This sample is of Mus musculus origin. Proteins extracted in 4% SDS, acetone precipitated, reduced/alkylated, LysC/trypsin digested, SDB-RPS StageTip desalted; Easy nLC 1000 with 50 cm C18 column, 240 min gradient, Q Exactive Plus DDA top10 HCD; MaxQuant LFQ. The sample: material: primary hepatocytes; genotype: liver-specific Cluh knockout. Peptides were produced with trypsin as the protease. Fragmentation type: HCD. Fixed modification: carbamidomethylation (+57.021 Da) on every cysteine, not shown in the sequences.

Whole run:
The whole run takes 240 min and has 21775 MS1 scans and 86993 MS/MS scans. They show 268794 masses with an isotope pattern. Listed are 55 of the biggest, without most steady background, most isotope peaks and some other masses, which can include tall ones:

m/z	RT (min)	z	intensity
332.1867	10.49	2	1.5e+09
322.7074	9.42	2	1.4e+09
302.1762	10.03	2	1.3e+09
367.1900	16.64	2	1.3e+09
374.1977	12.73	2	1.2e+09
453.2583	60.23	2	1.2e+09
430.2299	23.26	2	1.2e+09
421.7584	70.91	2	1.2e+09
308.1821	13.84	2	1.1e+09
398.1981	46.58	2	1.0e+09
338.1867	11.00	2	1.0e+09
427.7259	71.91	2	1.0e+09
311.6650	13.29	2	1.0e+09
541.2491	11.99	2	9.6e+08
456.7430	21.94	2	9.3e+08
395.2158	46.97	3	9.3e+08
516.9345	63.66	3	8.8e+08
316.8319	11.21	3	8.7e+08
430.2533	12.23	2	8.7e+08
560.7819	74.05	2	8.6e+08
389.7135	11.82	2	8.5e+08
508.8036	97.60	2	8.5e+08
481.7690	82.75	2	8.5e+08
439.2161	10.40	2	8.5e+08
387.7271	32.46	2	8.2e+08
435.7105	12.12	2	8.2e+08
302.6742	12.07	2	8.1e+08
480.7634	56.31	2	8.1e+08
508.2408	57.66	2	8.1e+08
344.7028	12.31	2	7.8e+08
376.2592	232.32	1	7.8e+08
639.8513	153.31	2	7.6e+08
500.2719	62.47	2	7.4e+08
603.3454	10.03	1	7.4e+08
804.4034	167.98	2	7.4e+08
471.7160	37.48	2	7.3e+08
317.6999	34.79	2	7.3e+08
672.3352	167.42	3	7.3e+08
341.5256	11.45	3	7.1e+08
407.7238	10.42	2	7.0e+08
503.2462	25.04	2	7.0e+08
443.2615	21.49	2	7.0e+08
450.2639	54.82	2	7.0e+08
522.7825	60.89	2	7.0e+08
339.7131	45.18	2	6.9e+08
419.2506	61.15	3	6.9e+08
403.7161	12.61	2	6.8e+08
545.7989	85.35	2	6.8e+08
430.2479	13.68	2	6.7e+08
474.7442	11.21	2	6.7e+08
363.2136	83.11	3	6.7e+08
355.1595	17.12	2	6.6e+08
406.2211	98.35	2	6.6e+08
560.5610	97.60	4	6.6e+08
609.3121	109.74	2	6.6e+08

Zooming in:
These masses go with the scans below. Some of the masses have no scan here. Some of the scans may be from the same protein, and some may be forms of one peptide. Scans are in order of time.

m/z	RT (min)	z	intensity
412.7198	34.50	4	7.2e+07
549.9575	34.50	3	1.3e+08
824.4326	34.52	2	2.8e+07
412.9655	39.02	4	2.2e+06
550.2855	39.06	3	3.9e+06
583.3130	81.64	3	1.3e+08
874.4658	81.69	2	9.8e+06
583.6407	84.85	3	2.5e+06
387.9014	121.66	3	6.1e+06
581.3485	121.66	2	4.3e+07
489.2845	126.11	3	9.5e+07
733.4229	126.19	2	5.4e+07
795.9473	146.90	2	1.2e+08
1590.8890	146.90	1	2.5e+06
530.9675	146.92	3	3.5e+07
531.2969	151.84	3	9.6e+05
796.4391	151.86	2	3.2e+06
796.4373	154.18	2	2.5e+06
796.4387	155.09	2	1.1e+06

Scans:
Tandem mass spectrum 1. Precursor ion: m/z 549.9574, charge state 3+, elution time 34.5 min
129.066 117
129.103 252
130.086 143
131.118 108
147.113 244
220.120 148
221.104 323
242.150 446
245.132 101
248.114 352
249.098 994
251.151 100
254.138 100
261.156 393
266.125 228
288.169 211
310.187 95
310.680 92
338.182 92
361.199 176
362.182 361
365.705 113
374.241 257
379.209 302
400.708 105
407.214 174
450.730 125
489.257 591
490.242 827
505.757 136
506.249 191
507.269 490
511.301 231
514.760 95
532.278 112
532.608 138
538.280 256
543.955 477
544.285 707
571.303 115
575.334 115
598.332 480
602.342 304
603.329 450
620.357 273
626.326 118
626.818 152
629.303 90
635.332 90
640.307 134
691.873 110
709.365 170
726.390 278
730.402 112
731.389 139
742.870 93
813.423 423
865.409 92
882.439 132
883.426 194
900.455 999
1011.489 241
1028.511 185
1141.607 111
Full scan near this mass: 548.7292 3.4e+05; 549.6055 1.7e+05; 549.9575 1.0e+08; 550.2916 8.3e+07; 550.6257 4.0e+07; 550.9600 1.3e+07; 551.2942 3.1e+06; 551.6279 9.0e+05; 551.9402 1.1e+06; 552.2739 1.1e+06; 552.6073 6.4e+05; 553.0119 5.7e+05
Fragment assignments:
* 147.113 = y(1) +K
* 261.156 = y(2) +N
* 374.241 = y(3) +L
* 511.301 = y(4) +H
* 598.332 = y(5) +S
* 726.390 = y(6) +Q
* 813.423 = y(7) +S
* 407.214 = y(7)++
* 900.455 = y(8) +S
* 450.730 = y(8)++
* 1028.511 = y(9) +Q
* 514.760 = y(9)++
* 1141.607 = y(10) +I
* 571.303 = y(10)++
* 635.332 = y(11)++ +Q
* 691.873 = y(12)++ +L
* 266.125 = b(2) +QH
* 379.209 = b(3) +L
* 507.269 = b(4) +Q
* 254.138 = b(4)++
* 620.357 = b(5) +I
* 310.680 = b(5)++
* 129.103 = y(1)-H2O
* 130.086 = y(1)-NH3
* 709.365 = y(6)-NH3
* 882.439 = y(8)-H2O
* 883.426 = y(8)-NH3
* 1011.489 = y(9)-NH3
* 505.757 = y(9)-H2O++
* 506.249 = y(9)-NH3++
* 626.326 = y(11)-H2O++
* 626.818 = y(11)-NH3++
* 248.114 = b(2)-H2O
* 249.098 = b(2)-NH3
* 361.199 = b(3)-H2O
* 362.182 = b(3)-NH3
* 489.257 = b(4)-H2O
* 490.242 = b(4)-NH3
* 245.132 = b(4)-H2O++
* 602.342 = b(5)-H2O
* 603.329 = b(5)-NH3
* 730.402 = b(6)-H2O
* 731.389 = b(6)-NH3
* 365.705 = b(6)-H2O++
* 629.303 = b(11)-NH3++
* 742.870 = b(13)-NH3++
* 543.955 = precursor-H2O+++
* 544.285 = precursor-NH3+++
* 242.150 = internal LQ
* 251.151 = internal HL
* 338.182 = internal SHL
Proposed sequence: QHLQIQSSQSHLNK
Confidence in the match: very strong
Source protein: Glycine N-acyltransferase (Glyat, Q91XE0)

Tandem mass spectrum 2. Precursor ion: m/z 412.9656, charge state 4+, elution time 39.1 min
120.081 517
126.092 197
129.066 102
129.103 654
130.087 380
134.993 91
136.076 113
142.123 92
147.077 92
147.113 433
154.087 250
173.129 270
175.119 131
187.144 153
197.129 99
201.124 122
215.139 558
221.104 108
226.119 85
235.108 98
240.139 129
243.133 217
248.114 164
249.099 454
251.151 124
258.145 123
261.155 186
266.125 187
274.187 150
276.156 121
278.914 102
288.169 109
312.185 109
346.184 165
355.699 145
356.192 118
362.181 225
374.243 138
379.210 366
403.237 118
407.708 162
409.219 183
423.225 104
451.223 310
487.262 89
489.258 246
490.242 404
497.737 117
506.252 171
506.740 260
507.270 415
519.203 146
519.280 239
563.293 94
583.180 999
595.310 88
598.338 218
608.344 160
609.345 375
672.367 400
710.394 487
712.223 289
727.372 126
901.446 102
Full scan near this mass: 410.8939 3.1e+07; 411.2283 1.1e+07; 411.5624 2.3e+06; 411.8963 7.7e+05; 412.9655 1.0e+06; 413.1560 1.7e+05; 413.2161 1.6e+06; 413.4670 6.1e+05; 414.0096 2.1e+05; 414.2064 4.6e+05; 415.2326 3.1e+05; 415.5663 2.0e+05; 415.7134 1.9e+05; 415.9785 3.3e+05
Relative to scan 1, this peptide measures about 0.98 Da heavier. Recurring here: scan 1's b(2), b(3), b(4), y(1), y(2), y(3) and y(5). Shifted by that mass, divided by the ion's charge: that scan's y(6) to 727.372, y(7)++ to 407.708, y(8) to 901.446, y(8)++ to 451.223.
Fragment assignments:
* 147.113 = y(1) +K
* 261.155 = y(2) +N
* 374.243 = y(3) +L
* 598.338 = y(5) +SH
* 727.372 = y(6) +Q[Deamidated]
* 243.133 = y(6)+++
* 407.708 = y(7)++ +S
* 901.446 = y(8) +S
* 451.223 = y(8)++
* 266.125 = b(2) +QH
* 379.210 = b(3) +L
* 507.270 = b(4) +Q
* 129.103 = y(1)-H2O
* 130.087 = y(1)-NH3
* 506.252 = y(9)-H2O++
* 506.740 = y(9)-NH3++
* 248.114 = b(2)-H2O
* 249.099 = b(2)-NH3
* 362.181 = b(3)-NH3
* 489.258 = b(4)-H2O
* 490.242 = b(4)-NH3
* 409.219 = b(7)-H2O++
Proposed sequence: QHLQIQSSQ[Deamidated]SHLNK
Confidence in the match: very strong
Source protein: Glycine N-acyltransferase (Glyat, Q91XE0)

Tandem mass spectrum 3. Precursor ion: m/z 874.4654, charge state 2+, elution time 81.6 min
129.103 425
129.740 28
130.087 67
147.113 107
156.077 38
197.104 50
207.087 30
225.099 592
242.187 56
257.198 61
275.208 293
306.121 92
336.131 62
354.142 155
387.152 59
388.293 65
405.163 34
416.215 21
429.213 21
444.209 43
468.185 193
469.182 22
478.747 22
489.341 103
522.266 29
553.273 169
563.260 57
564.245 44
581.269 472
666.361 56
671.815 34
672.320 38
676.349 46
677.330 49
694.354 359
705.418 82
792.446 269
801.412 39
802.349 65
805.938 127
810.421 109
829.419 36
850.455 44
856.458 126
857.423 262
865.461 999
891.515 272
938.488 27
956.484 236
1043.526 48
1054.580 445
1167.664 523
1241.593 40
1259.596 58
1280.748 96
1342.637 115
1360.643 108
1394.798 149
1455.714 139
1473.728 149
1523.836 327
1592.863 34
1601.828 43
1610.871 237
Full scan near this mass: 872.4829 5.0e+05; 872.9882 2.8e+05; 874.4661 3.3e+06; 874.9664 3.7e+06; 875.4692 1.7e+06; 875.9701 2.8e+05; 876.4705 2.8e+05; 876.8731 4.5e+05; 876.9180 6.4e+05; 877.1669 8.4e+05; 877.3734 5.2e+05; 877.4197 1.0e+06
Fragment assignments:
* 147.113 = y(1) +K
* 275.208 = y(2) +K
* 388.293 = y(3) +I
* 489.341 = y(4) +T
* 705.418 = y(6) +SE
* 792.446 = y(7) +S
* 891.515 = y(8) +V
* 1054.580 = y(9) +Y
* 1167.664 = y(10) +L
* 1280.748 = y(11) +I
* 1394.798 = y(12) +N
* 1523.836 = y(13) +E
* 1610.871 = y(14) +S
* 805.938 = y(14)++
* 225.099 = b(2) +HS
* 354.142 = b(3) +E
* 468.185 = b(4) +N
* 581.269 = b(5) +I
* 694.354 = b(6) +L
* 857.423 = b(7) +Y
* 429.213 = b(7)++
* 956.484 = b(8) +V
* 478.747 = b(8)++
* 1043.526 = b(9) +S
* 522.266 = b(9)++
* 1259.596 = b(11) +SE
* 1360.643 = b(12) +T
* 1473.728 = b(13) +I
* 1601.828 = b(14) +K
* 801.412 = b(14)++
* 129.103 = y(1)-H2O
* 130.087 = y(1)-NH3
* 257.198 = y(2)-H2O
* 1592.863 = y(14)-H2O
* 207.087 = b(2)-H2O
* 336.131 = b(3)-H2O
* 563.260 = b(5)-H2O
* 564.245 = b(5)-NH3
* 676.349 = b(6)-H2O
* 677.330 = b(6)-NH3
* 1241.593 = b(11)-H2O
* 1342.637 = b(12)-H2O
* 671.815 = b(12)-H2O++
* 1455.714 = b(13)-H2O
* 197.104 = a(2)
* 553.273 = a(5)
* 666.361 = a(6)
* 829.419 = a(7)
* 865.461 = precursor-H2O++
* 242.187 = internal IK
* 405.163 = internal SSET
* 444.209 = internal SENI
* 672.320 = b(12)-H2O++ isotope
Proposed sequence: HSENILYVSSETIKK
Confidence in the match: very strong
Source protein: Glycine N-acyltransferase (Glyat, Q91XE0)

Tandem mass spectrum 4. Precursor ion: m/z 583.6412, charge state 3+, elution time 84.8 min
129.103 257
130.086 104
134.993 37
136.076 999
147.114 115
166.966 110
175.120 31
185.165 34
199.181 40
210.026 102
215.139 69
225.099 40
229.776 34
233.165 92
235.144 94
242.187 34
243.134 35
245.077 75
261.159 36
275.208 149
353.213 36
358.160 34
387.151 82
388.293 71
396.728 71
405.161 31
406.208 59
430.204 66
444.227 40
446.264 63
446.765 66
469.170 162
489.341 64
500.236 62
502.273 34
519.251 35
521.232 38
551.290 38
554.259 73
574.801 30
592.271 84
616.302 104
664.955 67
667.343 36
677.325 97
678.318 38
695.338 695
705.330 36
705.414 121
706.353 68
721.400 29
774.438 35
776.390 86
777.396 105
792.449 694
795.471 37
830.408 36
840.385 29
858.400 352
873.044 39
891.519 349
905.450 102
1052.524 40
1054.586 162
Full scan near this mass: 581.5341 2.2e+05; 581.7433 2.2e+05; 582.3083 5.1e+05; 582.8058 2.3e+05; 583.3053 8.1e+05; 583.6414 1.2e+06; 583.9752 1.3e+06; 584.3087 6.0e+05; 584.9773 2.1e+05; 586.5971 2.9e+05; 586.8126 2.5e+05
Relative to scan 3, the neutral mass is about 0.99 Da heavier. Shared peaks include scan 3's y(1), y(2), y(3), y(4), y(6), y(7), y(8) and y(9). Shifted by that mass: that scan's b(4) to 469.170, b(6) to 695.338, b(7) to 858.400.
Fragment assignments:
* 147.114 = y(1) +K
* 275.208 = y(2) +K
* 388.293 = y(3) +I
* 489.341 = y(4) +T
* 705.414 = y(6) +SE
* 353.213 = y(6)++
* 792.449 = y(7) +S
* 396.728 = y(7)++
* 891.519 = y(8) +V
* 446.264 = y(8)++
* 1054.586 = y(9) +Y
* 225.099 = b(2) +HS
* 469.170 = b(4) +EN[Deamidated]
* 695.338 = b(6) +IL
* 858.400 = b(7) +Y
* 129.103 = y(1)-H2O
* 130.086 = y(1)-NH3
* 774.438 = y(7)-H2O
* 677.325 = b(6)-H2O
* 678.318 = b(6)-NH3
* 840.385 = b(7)-H2O
* 667.343 = a(6)
* 830.408 = a(7)
* 215.139 = internal TI
* 242.187 = internal IK
* 245.077 = internal EN[Deamidated]
* 358.160 = internal EN[Deamidated]I
* 405.161 = internal SSET
* 136.076 = imm. Y
* 446.765 = y(8)++ isotope
Proposed sequence: HSEN[Deamidated]ILYVSSETIKK
Confidence in the match: very strong
Source protein: Glycine N-acyltransferase (Glyat, Q91XE0)

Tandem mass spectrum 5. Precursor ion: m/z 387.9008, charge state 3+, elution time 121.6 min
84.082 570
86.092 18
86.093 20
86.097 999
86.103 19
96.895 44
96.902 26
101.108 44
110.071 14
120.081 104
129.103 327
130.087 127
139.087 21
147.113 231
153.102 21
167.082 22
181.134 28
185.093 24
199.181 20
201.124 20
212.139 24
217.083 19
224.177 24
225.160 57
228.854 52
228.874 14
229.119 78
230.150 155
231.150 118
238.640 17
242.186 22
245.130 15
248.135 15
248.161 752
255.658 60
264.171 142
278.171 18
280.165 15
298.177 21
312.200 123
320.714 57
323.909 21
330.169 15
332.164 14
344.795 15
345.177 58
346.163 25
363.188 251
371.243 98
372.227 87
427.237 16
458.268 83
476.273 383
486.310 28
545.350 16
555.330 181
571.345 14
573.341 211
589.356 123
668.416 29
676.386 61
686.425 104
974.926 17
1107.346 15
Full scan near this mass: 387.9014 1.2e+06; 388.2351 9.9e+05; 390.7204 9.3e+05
Fragment assignments:
* 147.113 = y(1) +K
* 248.161 = y(2) +T
* 363.188 = y(3) +D
* 476.273 = y(4) +L
* 238.640 = y(4)++
* 589.356 = y(5) +L
* 676.386 = y(6) +S
* 242.186 = b(2) +KL
* 486.310 = b(4) +FP
* 573.341 = b(5) +S
* 686.425 = b(6) +L
* 129.103 = y(1)-H2O
* 130.087 = y(1)-NH3
* 230.150 = y(2)-H2O
* 345.177 = y(3)-H2O
* 346.163 = y(3)-NH3
* 571.345 = y(5)-H2O
* 224.177 = b(2)-H2O
* 225.160 = b(2)-NH3
* 371.243 = b(3)-H2O
* 372.227 = b(3)-NH3
* 555.330 = b(5)-H2O
* 278.171 = b(5)-H2O++
* 668.416 = b(6)-H2O
* 101.108 = a(1)
* 545.350 = a(5)
* 167.082 = internal PS-H2O
* 185.093 = internal PS
* 201.124 = internal SL
* 217.083 = internal DT
* 229.119 = internal LD
* 245.130 = internal FP
* 280.165 = internal PSL-H2O
* 298.177 = internal PSL
* 330.169 = internal LDT
* 332.164 = internal FPS
* 84.082 = imm. K-NH3
* 86.097 = imm. L/I
* 120.081 = imm. F
Proposed sequence: KLFPSLLDTK
Confidence in the match: very strong
Source protein: Glycine N-acyltransferase (Glyat, Q91XE0)

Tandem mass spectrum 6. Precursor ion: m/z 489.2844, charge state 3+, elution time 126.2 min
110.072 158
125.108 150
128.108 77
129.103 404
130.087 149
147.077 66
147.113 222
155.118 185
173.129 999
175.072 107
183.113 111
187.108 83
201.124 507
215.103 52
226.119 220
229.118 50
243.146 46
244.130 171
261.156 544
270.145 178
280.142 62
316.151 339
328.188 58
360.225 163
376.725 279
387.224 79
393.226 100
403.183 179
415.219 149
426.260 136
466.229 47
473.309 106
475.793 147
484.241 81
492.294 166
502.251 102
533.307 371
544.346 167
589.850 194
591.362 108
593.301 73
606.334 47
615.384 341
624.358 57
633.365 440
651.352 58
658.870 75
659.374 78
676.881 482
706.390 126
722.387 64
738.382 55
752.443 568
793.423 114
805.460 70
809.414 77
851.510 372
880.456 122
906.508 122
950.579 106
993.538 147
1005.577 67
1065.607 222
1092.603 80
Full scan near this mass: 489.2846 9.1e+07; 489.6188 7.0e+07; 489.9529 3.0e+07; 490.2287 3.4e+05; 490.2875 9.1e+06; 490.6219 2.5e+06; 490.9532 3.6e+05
Fragment assignments:
* 147.113 = y(1) +K
* 261.156 = y(2) +N
* 360.225 = y(3) +V
* 473.309 = y(4) +L
* 544.346 = y(5) +A
* 615.384 = y(6) +A
* 752.443 = y(7) +H
* 376.725 = y(7)++
* 851.510 = y(8) +V
* 426.260 = y(8)++
* 950.579 = y(9) +V
* 475.793 = y(9)++
* 1065.607 = y(10) +D
* 533.307 = y(10)++
* 589.850 = y(11)++ +L
* 633.365 = y(12)++ +S
* 676.881 = y(13)++ +S
* 201.124 = b(2) +LS
* 993.538 = b(10)
* 129.103 = y(1)-H2O
* 130.087 = y(1)-NH3
* 243.146 = y(2)-H2O
* 244.130 = y(2)-NH3
* 624.358 = y(12)-H2O++
* 183.113 = b(2)-H2O
* 270.145 = b(3)-H2O
* 173.129 = a(2)
* 147.077 = internal SS-CO
* 175.072 = internal SS
* 187.108 = internal DV-CO
* 215.103 = internal DV
* 229.118 = internal LD
* 280.142 = internal HAA
* 316.151 = internal SLD
* 328.188 = internal LDV
* 393.226 = internal HAAL
* 403.183 = internal SSLD
* 415.219 = internal SLDV
* 110.072 = imm. H
Proposed sequence: LSSLDVVHAALVNK
Confidence in the match: very strong
Source protein: Glycine N-acyltransferase (Glyat, Q91XE0)

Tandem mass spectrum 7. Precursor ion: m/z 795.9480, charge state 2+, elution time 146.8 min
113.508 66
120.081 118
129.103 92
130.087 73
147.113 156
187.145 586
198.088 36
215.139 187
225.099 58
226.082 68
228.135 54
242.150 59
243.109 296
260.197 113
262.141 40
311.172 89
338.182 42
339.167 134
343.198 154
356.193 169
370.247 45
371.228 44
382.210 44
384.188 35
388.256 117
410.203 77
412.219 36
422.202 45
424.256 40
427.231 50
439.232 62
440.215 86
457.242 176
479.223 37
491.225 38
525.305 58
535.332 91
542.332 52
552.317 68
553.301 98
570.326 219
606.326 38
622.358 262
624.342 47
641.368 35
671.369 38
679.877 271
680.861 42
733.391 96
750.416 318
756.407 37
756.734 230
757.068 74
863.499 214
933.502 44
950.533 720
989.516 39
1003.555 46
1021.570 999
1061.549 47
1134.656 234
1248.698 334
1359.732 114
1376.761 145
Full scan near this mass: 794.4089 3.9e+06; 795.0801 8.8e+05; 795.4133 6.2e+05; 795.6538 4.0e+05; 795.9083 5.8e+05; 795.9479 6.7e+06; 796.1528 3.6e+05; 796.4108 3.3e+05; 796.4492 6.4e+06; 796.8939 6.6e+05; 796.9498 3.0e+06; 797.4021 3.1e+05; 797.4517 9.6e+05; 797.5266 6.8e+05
Fragment assignments:
* 147.113 = y(1) +K
* 260.197 = y(2) +I
* 388.256 = y(3) +Q
* 622.358 = y(5) +SF
* 750.416 = y(6) +Q
* 863.499 = y(7) +I
* 950.533 = y(8) +S
* 1021.570 = y(9) +A
* 1134.656 = y(10) +L
* 1248.698 = y(11) +N
* 1376.761 = y(12) +Q
* 215.139 = b(2) +TI
* 343.198 = b(3) +Q
* 457.242 = b(4) +N
* 570.326 = b(5) +L
* 641.368 = b(6) +A
* 129.103 = y(1)-H2O
* 130.087 = y(1)-NH3
* 370.247 = y(3)-H2O
* 371.228 = y(3)-NH3
* 733.391 = y(6)-NH3
* 933.502 = y(8)-NH3
* 1003.555 = y(9)-H2O
* 1359.732 = y(12)-NH3
* 679.877 = y(12)-H2O++
* 439.232 = b(4)-H2O
* 440.215 = b(4)-NH3
* 552.317 = b(5)-H2O
* 553.301 = b(5)-NH3
* 624.342 = b(6)-NH3
* 187.145 = a(2)
* 542.332 = a(5)
* 228.135 = internal NL
* 242.150 = internal IQ
* 243.109 = internal QN
* 356.193 = internal IQN
* 427.231 = internal QNLA
* 491.225 = internal QSFQ
* 120.081 = imm. F
Proposed sequence: TIQNLASIQSFQIK
Confidence in the match: very strong
Source protein: Glycine N-acyltransferase (Glyat, Q91XE0)

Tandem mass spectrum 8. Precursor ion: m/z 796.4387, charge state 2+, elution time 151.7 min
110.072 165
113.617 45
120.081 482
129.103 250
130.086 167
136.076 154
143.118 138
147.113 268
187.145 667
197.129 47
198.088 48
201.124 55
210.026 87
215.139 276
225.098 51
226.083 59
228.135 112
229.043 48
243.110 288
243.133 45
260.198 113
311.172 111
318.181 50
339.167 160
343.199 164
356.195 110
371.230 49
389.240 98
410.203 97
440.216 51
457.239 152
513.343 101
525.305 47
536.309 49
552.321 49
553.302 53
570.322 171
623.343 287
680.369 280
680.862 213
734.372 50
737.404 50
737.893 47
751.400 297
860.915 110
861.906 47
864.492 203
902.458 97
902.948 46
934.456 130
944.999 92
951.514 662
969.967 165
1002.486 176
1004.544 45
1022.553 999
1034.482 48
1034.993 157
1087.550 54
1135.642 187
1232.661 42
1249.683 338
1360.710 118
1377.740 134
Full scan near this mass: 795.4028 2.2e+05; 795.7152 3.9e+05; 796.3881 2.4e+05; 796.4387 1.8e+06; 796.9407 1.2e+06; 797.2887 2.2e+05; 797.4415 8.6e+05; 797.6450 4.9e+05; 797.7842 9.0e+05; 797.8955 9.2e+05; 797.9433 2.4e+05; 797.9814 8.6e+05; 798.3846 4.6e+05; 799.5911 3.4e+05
Compared with scan 7, this peptide measures about 0.98 Da heavier. Recurring here: that scan's b(2), b(3), b(4), b(5), y(1) and y(2). Shifted by that mass: that scan's y(3) to 389.240, y(5) to 623.343, y(6) to 751.400, y(7) to 864.492, y(8) to 951.514.
Fragment assignments:
* 147.113 = y(1) +K
* 260.198 = y(2) +I
* 389.240 = y(3) +Q[Deamidated]
* 536.309 = y(4) +F
* 623.343 = y(5) +S
* 751.400 = y(6) +Q
* 864.492 = y(7) +I
* 951.514 = y(8) +S
* 1022.553 = y(9) +A
* 1135.642 = y(10) +L
* 1249.683 = y(11) +N
* 1377.740 = y(12) +Q
* 215.139 = b(2) +TI
* 343.199 = b(3) +Q
* 457.239 = b(4) +N
* 570.322 = b(5) +L
* 129.103 = y(1)-H2O
* 130.086 = y(1)-NH3
* 371.230 = y(3)-H2O
* 734.372 = y(6)-NH3
* 1004.544 = y(9)-H2O
* 1232.661 = y(11)-NH3
* 1360.710 = y(12)-NH3
* 680.369 = y(12)-H2O++
* 680.862 = y(12)-NH3++
* 737.404 = y(13)-NH3++
* 197.129 = b(2)-H2O
* 440.216 = b(4)-NH3
* 552.321 = b(5)-H2O
* 553.302 = b(5)-NH3
* 187.145 = a(2)
* 201.124 = internal SI
* 228.135 = internal NL
* 243.110 = internal QN
* 243.133 = internal Q[Deamidated]I
* 356.195 = internal IQN
* 120.081 = imm. F
Proposed sequence: TIQNLASIQSFQ[Deamidated]IK
Confidence in the match: very strong
Source protein: Glycine N-acyltransferase (Glyat, Q91XE0)

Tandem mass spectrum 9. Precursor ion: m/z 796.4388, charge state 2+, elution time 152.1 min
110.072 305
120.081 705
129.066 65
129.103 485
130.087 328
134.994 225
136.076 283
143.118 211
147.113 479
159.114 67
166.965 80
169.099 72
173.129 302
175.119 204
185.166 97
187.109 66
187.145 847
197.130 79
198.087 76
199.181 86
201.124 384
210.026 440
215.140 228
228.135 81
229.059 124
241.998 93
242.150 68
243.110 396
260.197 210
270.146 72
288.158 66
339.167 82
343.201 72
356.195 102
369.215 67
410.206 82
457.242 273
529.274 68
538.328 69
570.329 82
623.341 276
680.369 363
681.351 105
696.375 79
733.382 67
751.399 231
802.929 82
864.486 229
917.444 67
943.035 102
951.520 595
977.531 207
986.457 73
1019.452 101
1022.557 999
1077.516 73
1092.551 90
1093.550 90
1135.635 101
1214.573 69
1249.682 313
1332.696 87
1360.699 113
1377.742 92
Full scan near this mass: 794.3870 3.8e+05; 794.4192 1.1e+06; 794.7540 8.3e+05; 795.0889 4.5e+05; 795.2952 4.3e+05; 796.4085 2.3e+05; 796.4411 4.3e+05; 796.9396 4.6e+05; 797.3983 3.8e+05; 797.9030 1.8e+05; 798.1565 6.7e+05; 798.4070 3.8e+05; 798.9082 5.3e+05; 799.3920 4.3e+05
Same precursor as scan 8 and at about the same time. Recurring here: that scan's y(5), y(6), y(7), y(8), y(9), y(10), y(11) and y(12).
Fragment assignments:
* 147.113 = y(1) +K
* 260.197 = y(2) +I
* 623.341 = y(5) +SFQ[Deamidated]
* 751.399 = y(6) +Q
* 864.486 = y(7) +I
* 951.520 = y(8) +S
* 1022.557 = y(9) +A
* 1135.635 = y(10) +L
* 1249.682 = y(11) +N
* 1377.742 = y(12) +Q
* 215.140 = b(2) +TI
* 343.201 = b(3) +Q
* 457.242 = b(4) +N
* 570.329 = b(5) +L
* 1332.696 = b(12)
* 129.103 = y(1)-H2O
* 130.087 = y(1)-NH3
* 733.382 = y(6)-H2O
* 680.369 = y(12)-H2O++
* 197.130 = b(2)-H2O
* 187.145 = a(2)
* 173.129 = internal SI-CO
* 201.124 = internal SI
* 228.135 = internal NL
* 242.150 = internal IQ
* 243.110 = internal QN
* 356.195 = internal IQN
* 120.081 = imm. F
Proposed sequence: TIQNLASIQSFQ[Deamidated]IK
Confidence in the match: strong
Source protein: Glycine N-acyltransferase (Glyat, Q91XE0)

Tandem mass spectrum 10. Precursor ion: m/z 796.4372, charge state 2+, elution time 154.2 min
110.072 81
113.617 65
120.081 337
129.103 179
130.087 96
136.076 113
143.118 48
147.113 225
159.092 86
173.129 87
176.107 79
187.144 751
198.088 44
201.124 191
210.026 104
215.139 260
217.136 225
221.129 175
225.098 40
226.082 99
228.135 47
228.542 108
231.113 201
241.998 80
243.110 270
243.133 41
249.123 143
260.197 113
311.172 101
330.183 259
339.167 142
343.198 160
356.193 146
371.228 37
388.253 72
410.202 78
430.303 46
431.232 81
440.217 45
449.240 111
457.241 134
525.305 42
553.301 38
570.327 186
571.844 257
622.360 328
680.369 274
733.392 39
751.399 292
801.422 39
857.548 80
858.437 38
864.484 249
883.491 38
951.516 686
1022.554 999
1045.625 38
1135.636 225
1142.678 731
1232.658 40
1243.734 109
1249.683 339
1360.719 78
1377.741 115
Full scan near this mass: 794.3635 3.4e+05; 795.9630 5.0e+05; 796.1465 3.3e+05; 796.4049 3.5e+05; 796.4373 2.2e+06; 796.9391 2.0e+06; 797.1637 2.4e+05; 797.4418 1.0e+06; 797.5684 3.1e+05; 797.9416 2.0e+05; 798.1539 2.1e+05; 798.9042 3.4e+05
Same precursor as scan 8, but 2 min later. A modification may sit on another residue here, which would move the fragments between the two sites. The peaks in common include scan 8's y(2), y(6), y(7), y(8), y(9), y(10), y(11) and y(12).
Fragment assignments:
* 147.113 = y(1) +K
* 260.197 = y(2) +I
* 388.253 = y(3) +Q
* 622.360 = y(5) +SF
* 751.399 = y(6) +Q[Deamidated]
* 864.484 = y(7) +I
* 951.516 = y(8) +S
* 1022.554 = y(9) +A
* 1135.636 = y(10) +L
* 1249.683 = y(11) +N
* 1377.741 = y(12) +Q
* 215.139 = b(2) +TI
* 343.198 = b(3) +Q
* 457.241 = b(4) +N
* 570.327 = b(5) +L
* 129.103 = y(1)-H2O
* 130.087 = y(1)-NH3
* 371.228 = y(3)-NH3
* 733.392 = y(6)-H2O
* 1232.658 = y(11)-NH3
* 1360.719 = y(12)-NH3
* 680.369 = y(12)-H2O++
* 440.217 = b(4)-NH3
* 553.301 = b(5)-NH3
* 187.144 = a(2)
* 173.129 = internal SI-CO
* 201.124 = internal SI
* 228.135 = internal NL
* 243.110 = internal QN
* 243.133 = internal IQ[Deamidated]
* 356.193 = internal IQN
* 120.081 = imm. F
Proposed sequence: TIQNLASIQ[Deamidated]SFQIK
Confidence in the match: very strong
Source protein: Glycine N-acyltransferase (Glyat, Q91XE0)

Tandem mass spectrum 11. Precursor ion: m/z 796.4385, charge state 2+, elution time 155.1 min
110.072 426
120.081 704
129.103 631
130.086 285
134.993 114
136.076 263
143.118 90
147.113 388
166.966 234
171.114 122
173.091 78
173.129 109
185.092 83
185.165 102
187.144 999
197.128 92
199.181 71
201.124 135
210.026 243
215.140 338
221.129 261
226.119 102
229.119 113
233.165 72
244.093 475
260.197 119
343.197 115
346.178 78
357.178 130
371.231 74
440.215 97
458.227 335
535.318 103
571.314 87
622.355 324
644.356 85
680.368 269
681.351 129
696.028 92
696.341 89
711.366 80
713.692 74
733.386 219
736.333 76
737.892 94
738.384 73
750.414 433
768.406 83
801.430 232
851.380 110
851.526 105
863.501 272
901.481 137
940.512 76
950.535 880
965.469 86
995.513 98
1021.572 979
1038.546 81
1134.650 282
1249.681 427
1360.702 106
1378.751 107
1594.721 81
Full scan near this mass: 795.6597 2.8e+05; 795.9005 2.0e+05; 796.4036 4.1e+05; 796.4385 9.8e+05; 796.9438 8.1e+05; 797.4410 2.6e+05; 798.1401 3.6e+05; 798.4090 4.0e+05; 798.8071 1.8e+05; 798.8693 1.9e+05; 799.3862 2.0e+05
Same precursor as scan 8, but 3 min later. A modification may sit on another residue here, which would move the fragments between the two sites. Shared peaks include scan 8's b(2), b(3), y(1), y(2) and y(11).
Fragment assignments:
* 147.113 = y(1) +K
* 260.197 = y(2) +I
* 535.318 = y(4) +FQ
* 622.355 = y(5) +S
* 750.414 = y(6) +Q
* 863.501 = y(7) +I
* 950.535 = y(8) +S
* 1021.572 = y(9) +A
* 1134.650 = y(10) +L
* 1249.681 = y(11) +N[Deamidated]
* 215.140 = b(2) +TI
* 343.197 = b(3) +Q
* 458.227 = b(4) +N[Deamidated]
* 571.314 = b(5) +L
* 129.103 = y(1)-H2O
* 130.086 = y(1)-NH3
* 371.231 = y(3)-NH3
* 733.386 = y(6)-NH3
* 1360.702 = y(12)-NH3
* 680.368 = y(12)-H2O++
* 197.128 = b(2)-H2O
* 440.215 = b(4)-H2O
* 711.366 = b(7)-H2O
* 187.144 = a(2)
* 173.129 = internal SI-CO
* 201.124 = internal SI
* 229.119 = internal N[Deamidated]L
* 244.093 = internal QN[Deamidated]
* 357.178 = internal IQN[Deamidated]
* 120.081 = imm. F
Proposed sequence: TIQN[Deamidated]LASIQSFQIK
Confidence in the match: very strong
Source protein: Glycine N-acyltransferase (Glyat, Q91XE0)

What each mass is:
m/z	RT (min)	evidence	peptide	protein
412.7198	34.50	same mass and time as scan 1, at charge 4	QHLQIQSSQSHLNK	Glyat
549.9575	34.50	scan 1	QHLQIQSSQSHLNK	Glyat
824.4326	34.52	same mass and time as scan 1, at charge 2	QHLQIQSSQSHLNK	Glyat
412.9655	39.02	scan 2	QHLQIQSSQ[Deamidated]SHLNK	Glyat
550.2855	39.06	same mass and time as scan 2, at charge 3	QHLQIQSSQ[Deamidated]SHLNK	Glyat
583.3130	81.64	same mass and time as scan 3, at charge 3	HSENILYVSSETIKK	Glyat
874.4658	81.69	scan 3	HSENILYVSSETIKK	Glyat
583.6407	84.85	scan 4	HSEN[Deamidated]ILYVSSETIKK	Glyat
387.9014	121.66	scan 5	KLFPSLLDTK	Glyat
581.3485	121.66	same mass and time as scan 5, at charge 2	KLFPSLLDTK	Glyat
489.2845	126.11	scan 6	LSSLDVVHAALVNK	Glyat
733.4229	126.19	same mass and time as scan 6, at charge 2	LSSLDVVHAALVNK	Glyat
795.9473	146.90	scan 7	TIQNLASIQSFQIK	Glyat
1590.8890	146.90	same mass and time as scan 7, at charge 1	TIQNLASIQSFQIK	Glyat
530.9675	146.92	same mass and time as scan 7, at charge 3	TIQNLASIQSFQIK	Glyat
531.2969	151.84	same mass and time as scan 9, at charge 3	TIQNLASIQSFQ[Deamidated]IK	Glyat
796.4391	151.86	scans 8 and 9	TIQNLASIQSFQ[Deamidated]IK	Glyat
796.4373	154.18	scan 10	TIQNLASIQ[Deamidated]SFQIK	Glyat
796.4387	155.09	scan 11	TIQN[Deamidated]LASIQSFQIK	Glyat

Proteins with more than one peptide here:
- Scans 1, 2, 3, 4, 5, 6, 7, 8, 9, 10 and 11: 5 peptides of Glycine N-acyltransferase (Glyat, Q91XE0). These scans cover residues 100-151 and 170-183 of its 296 residues.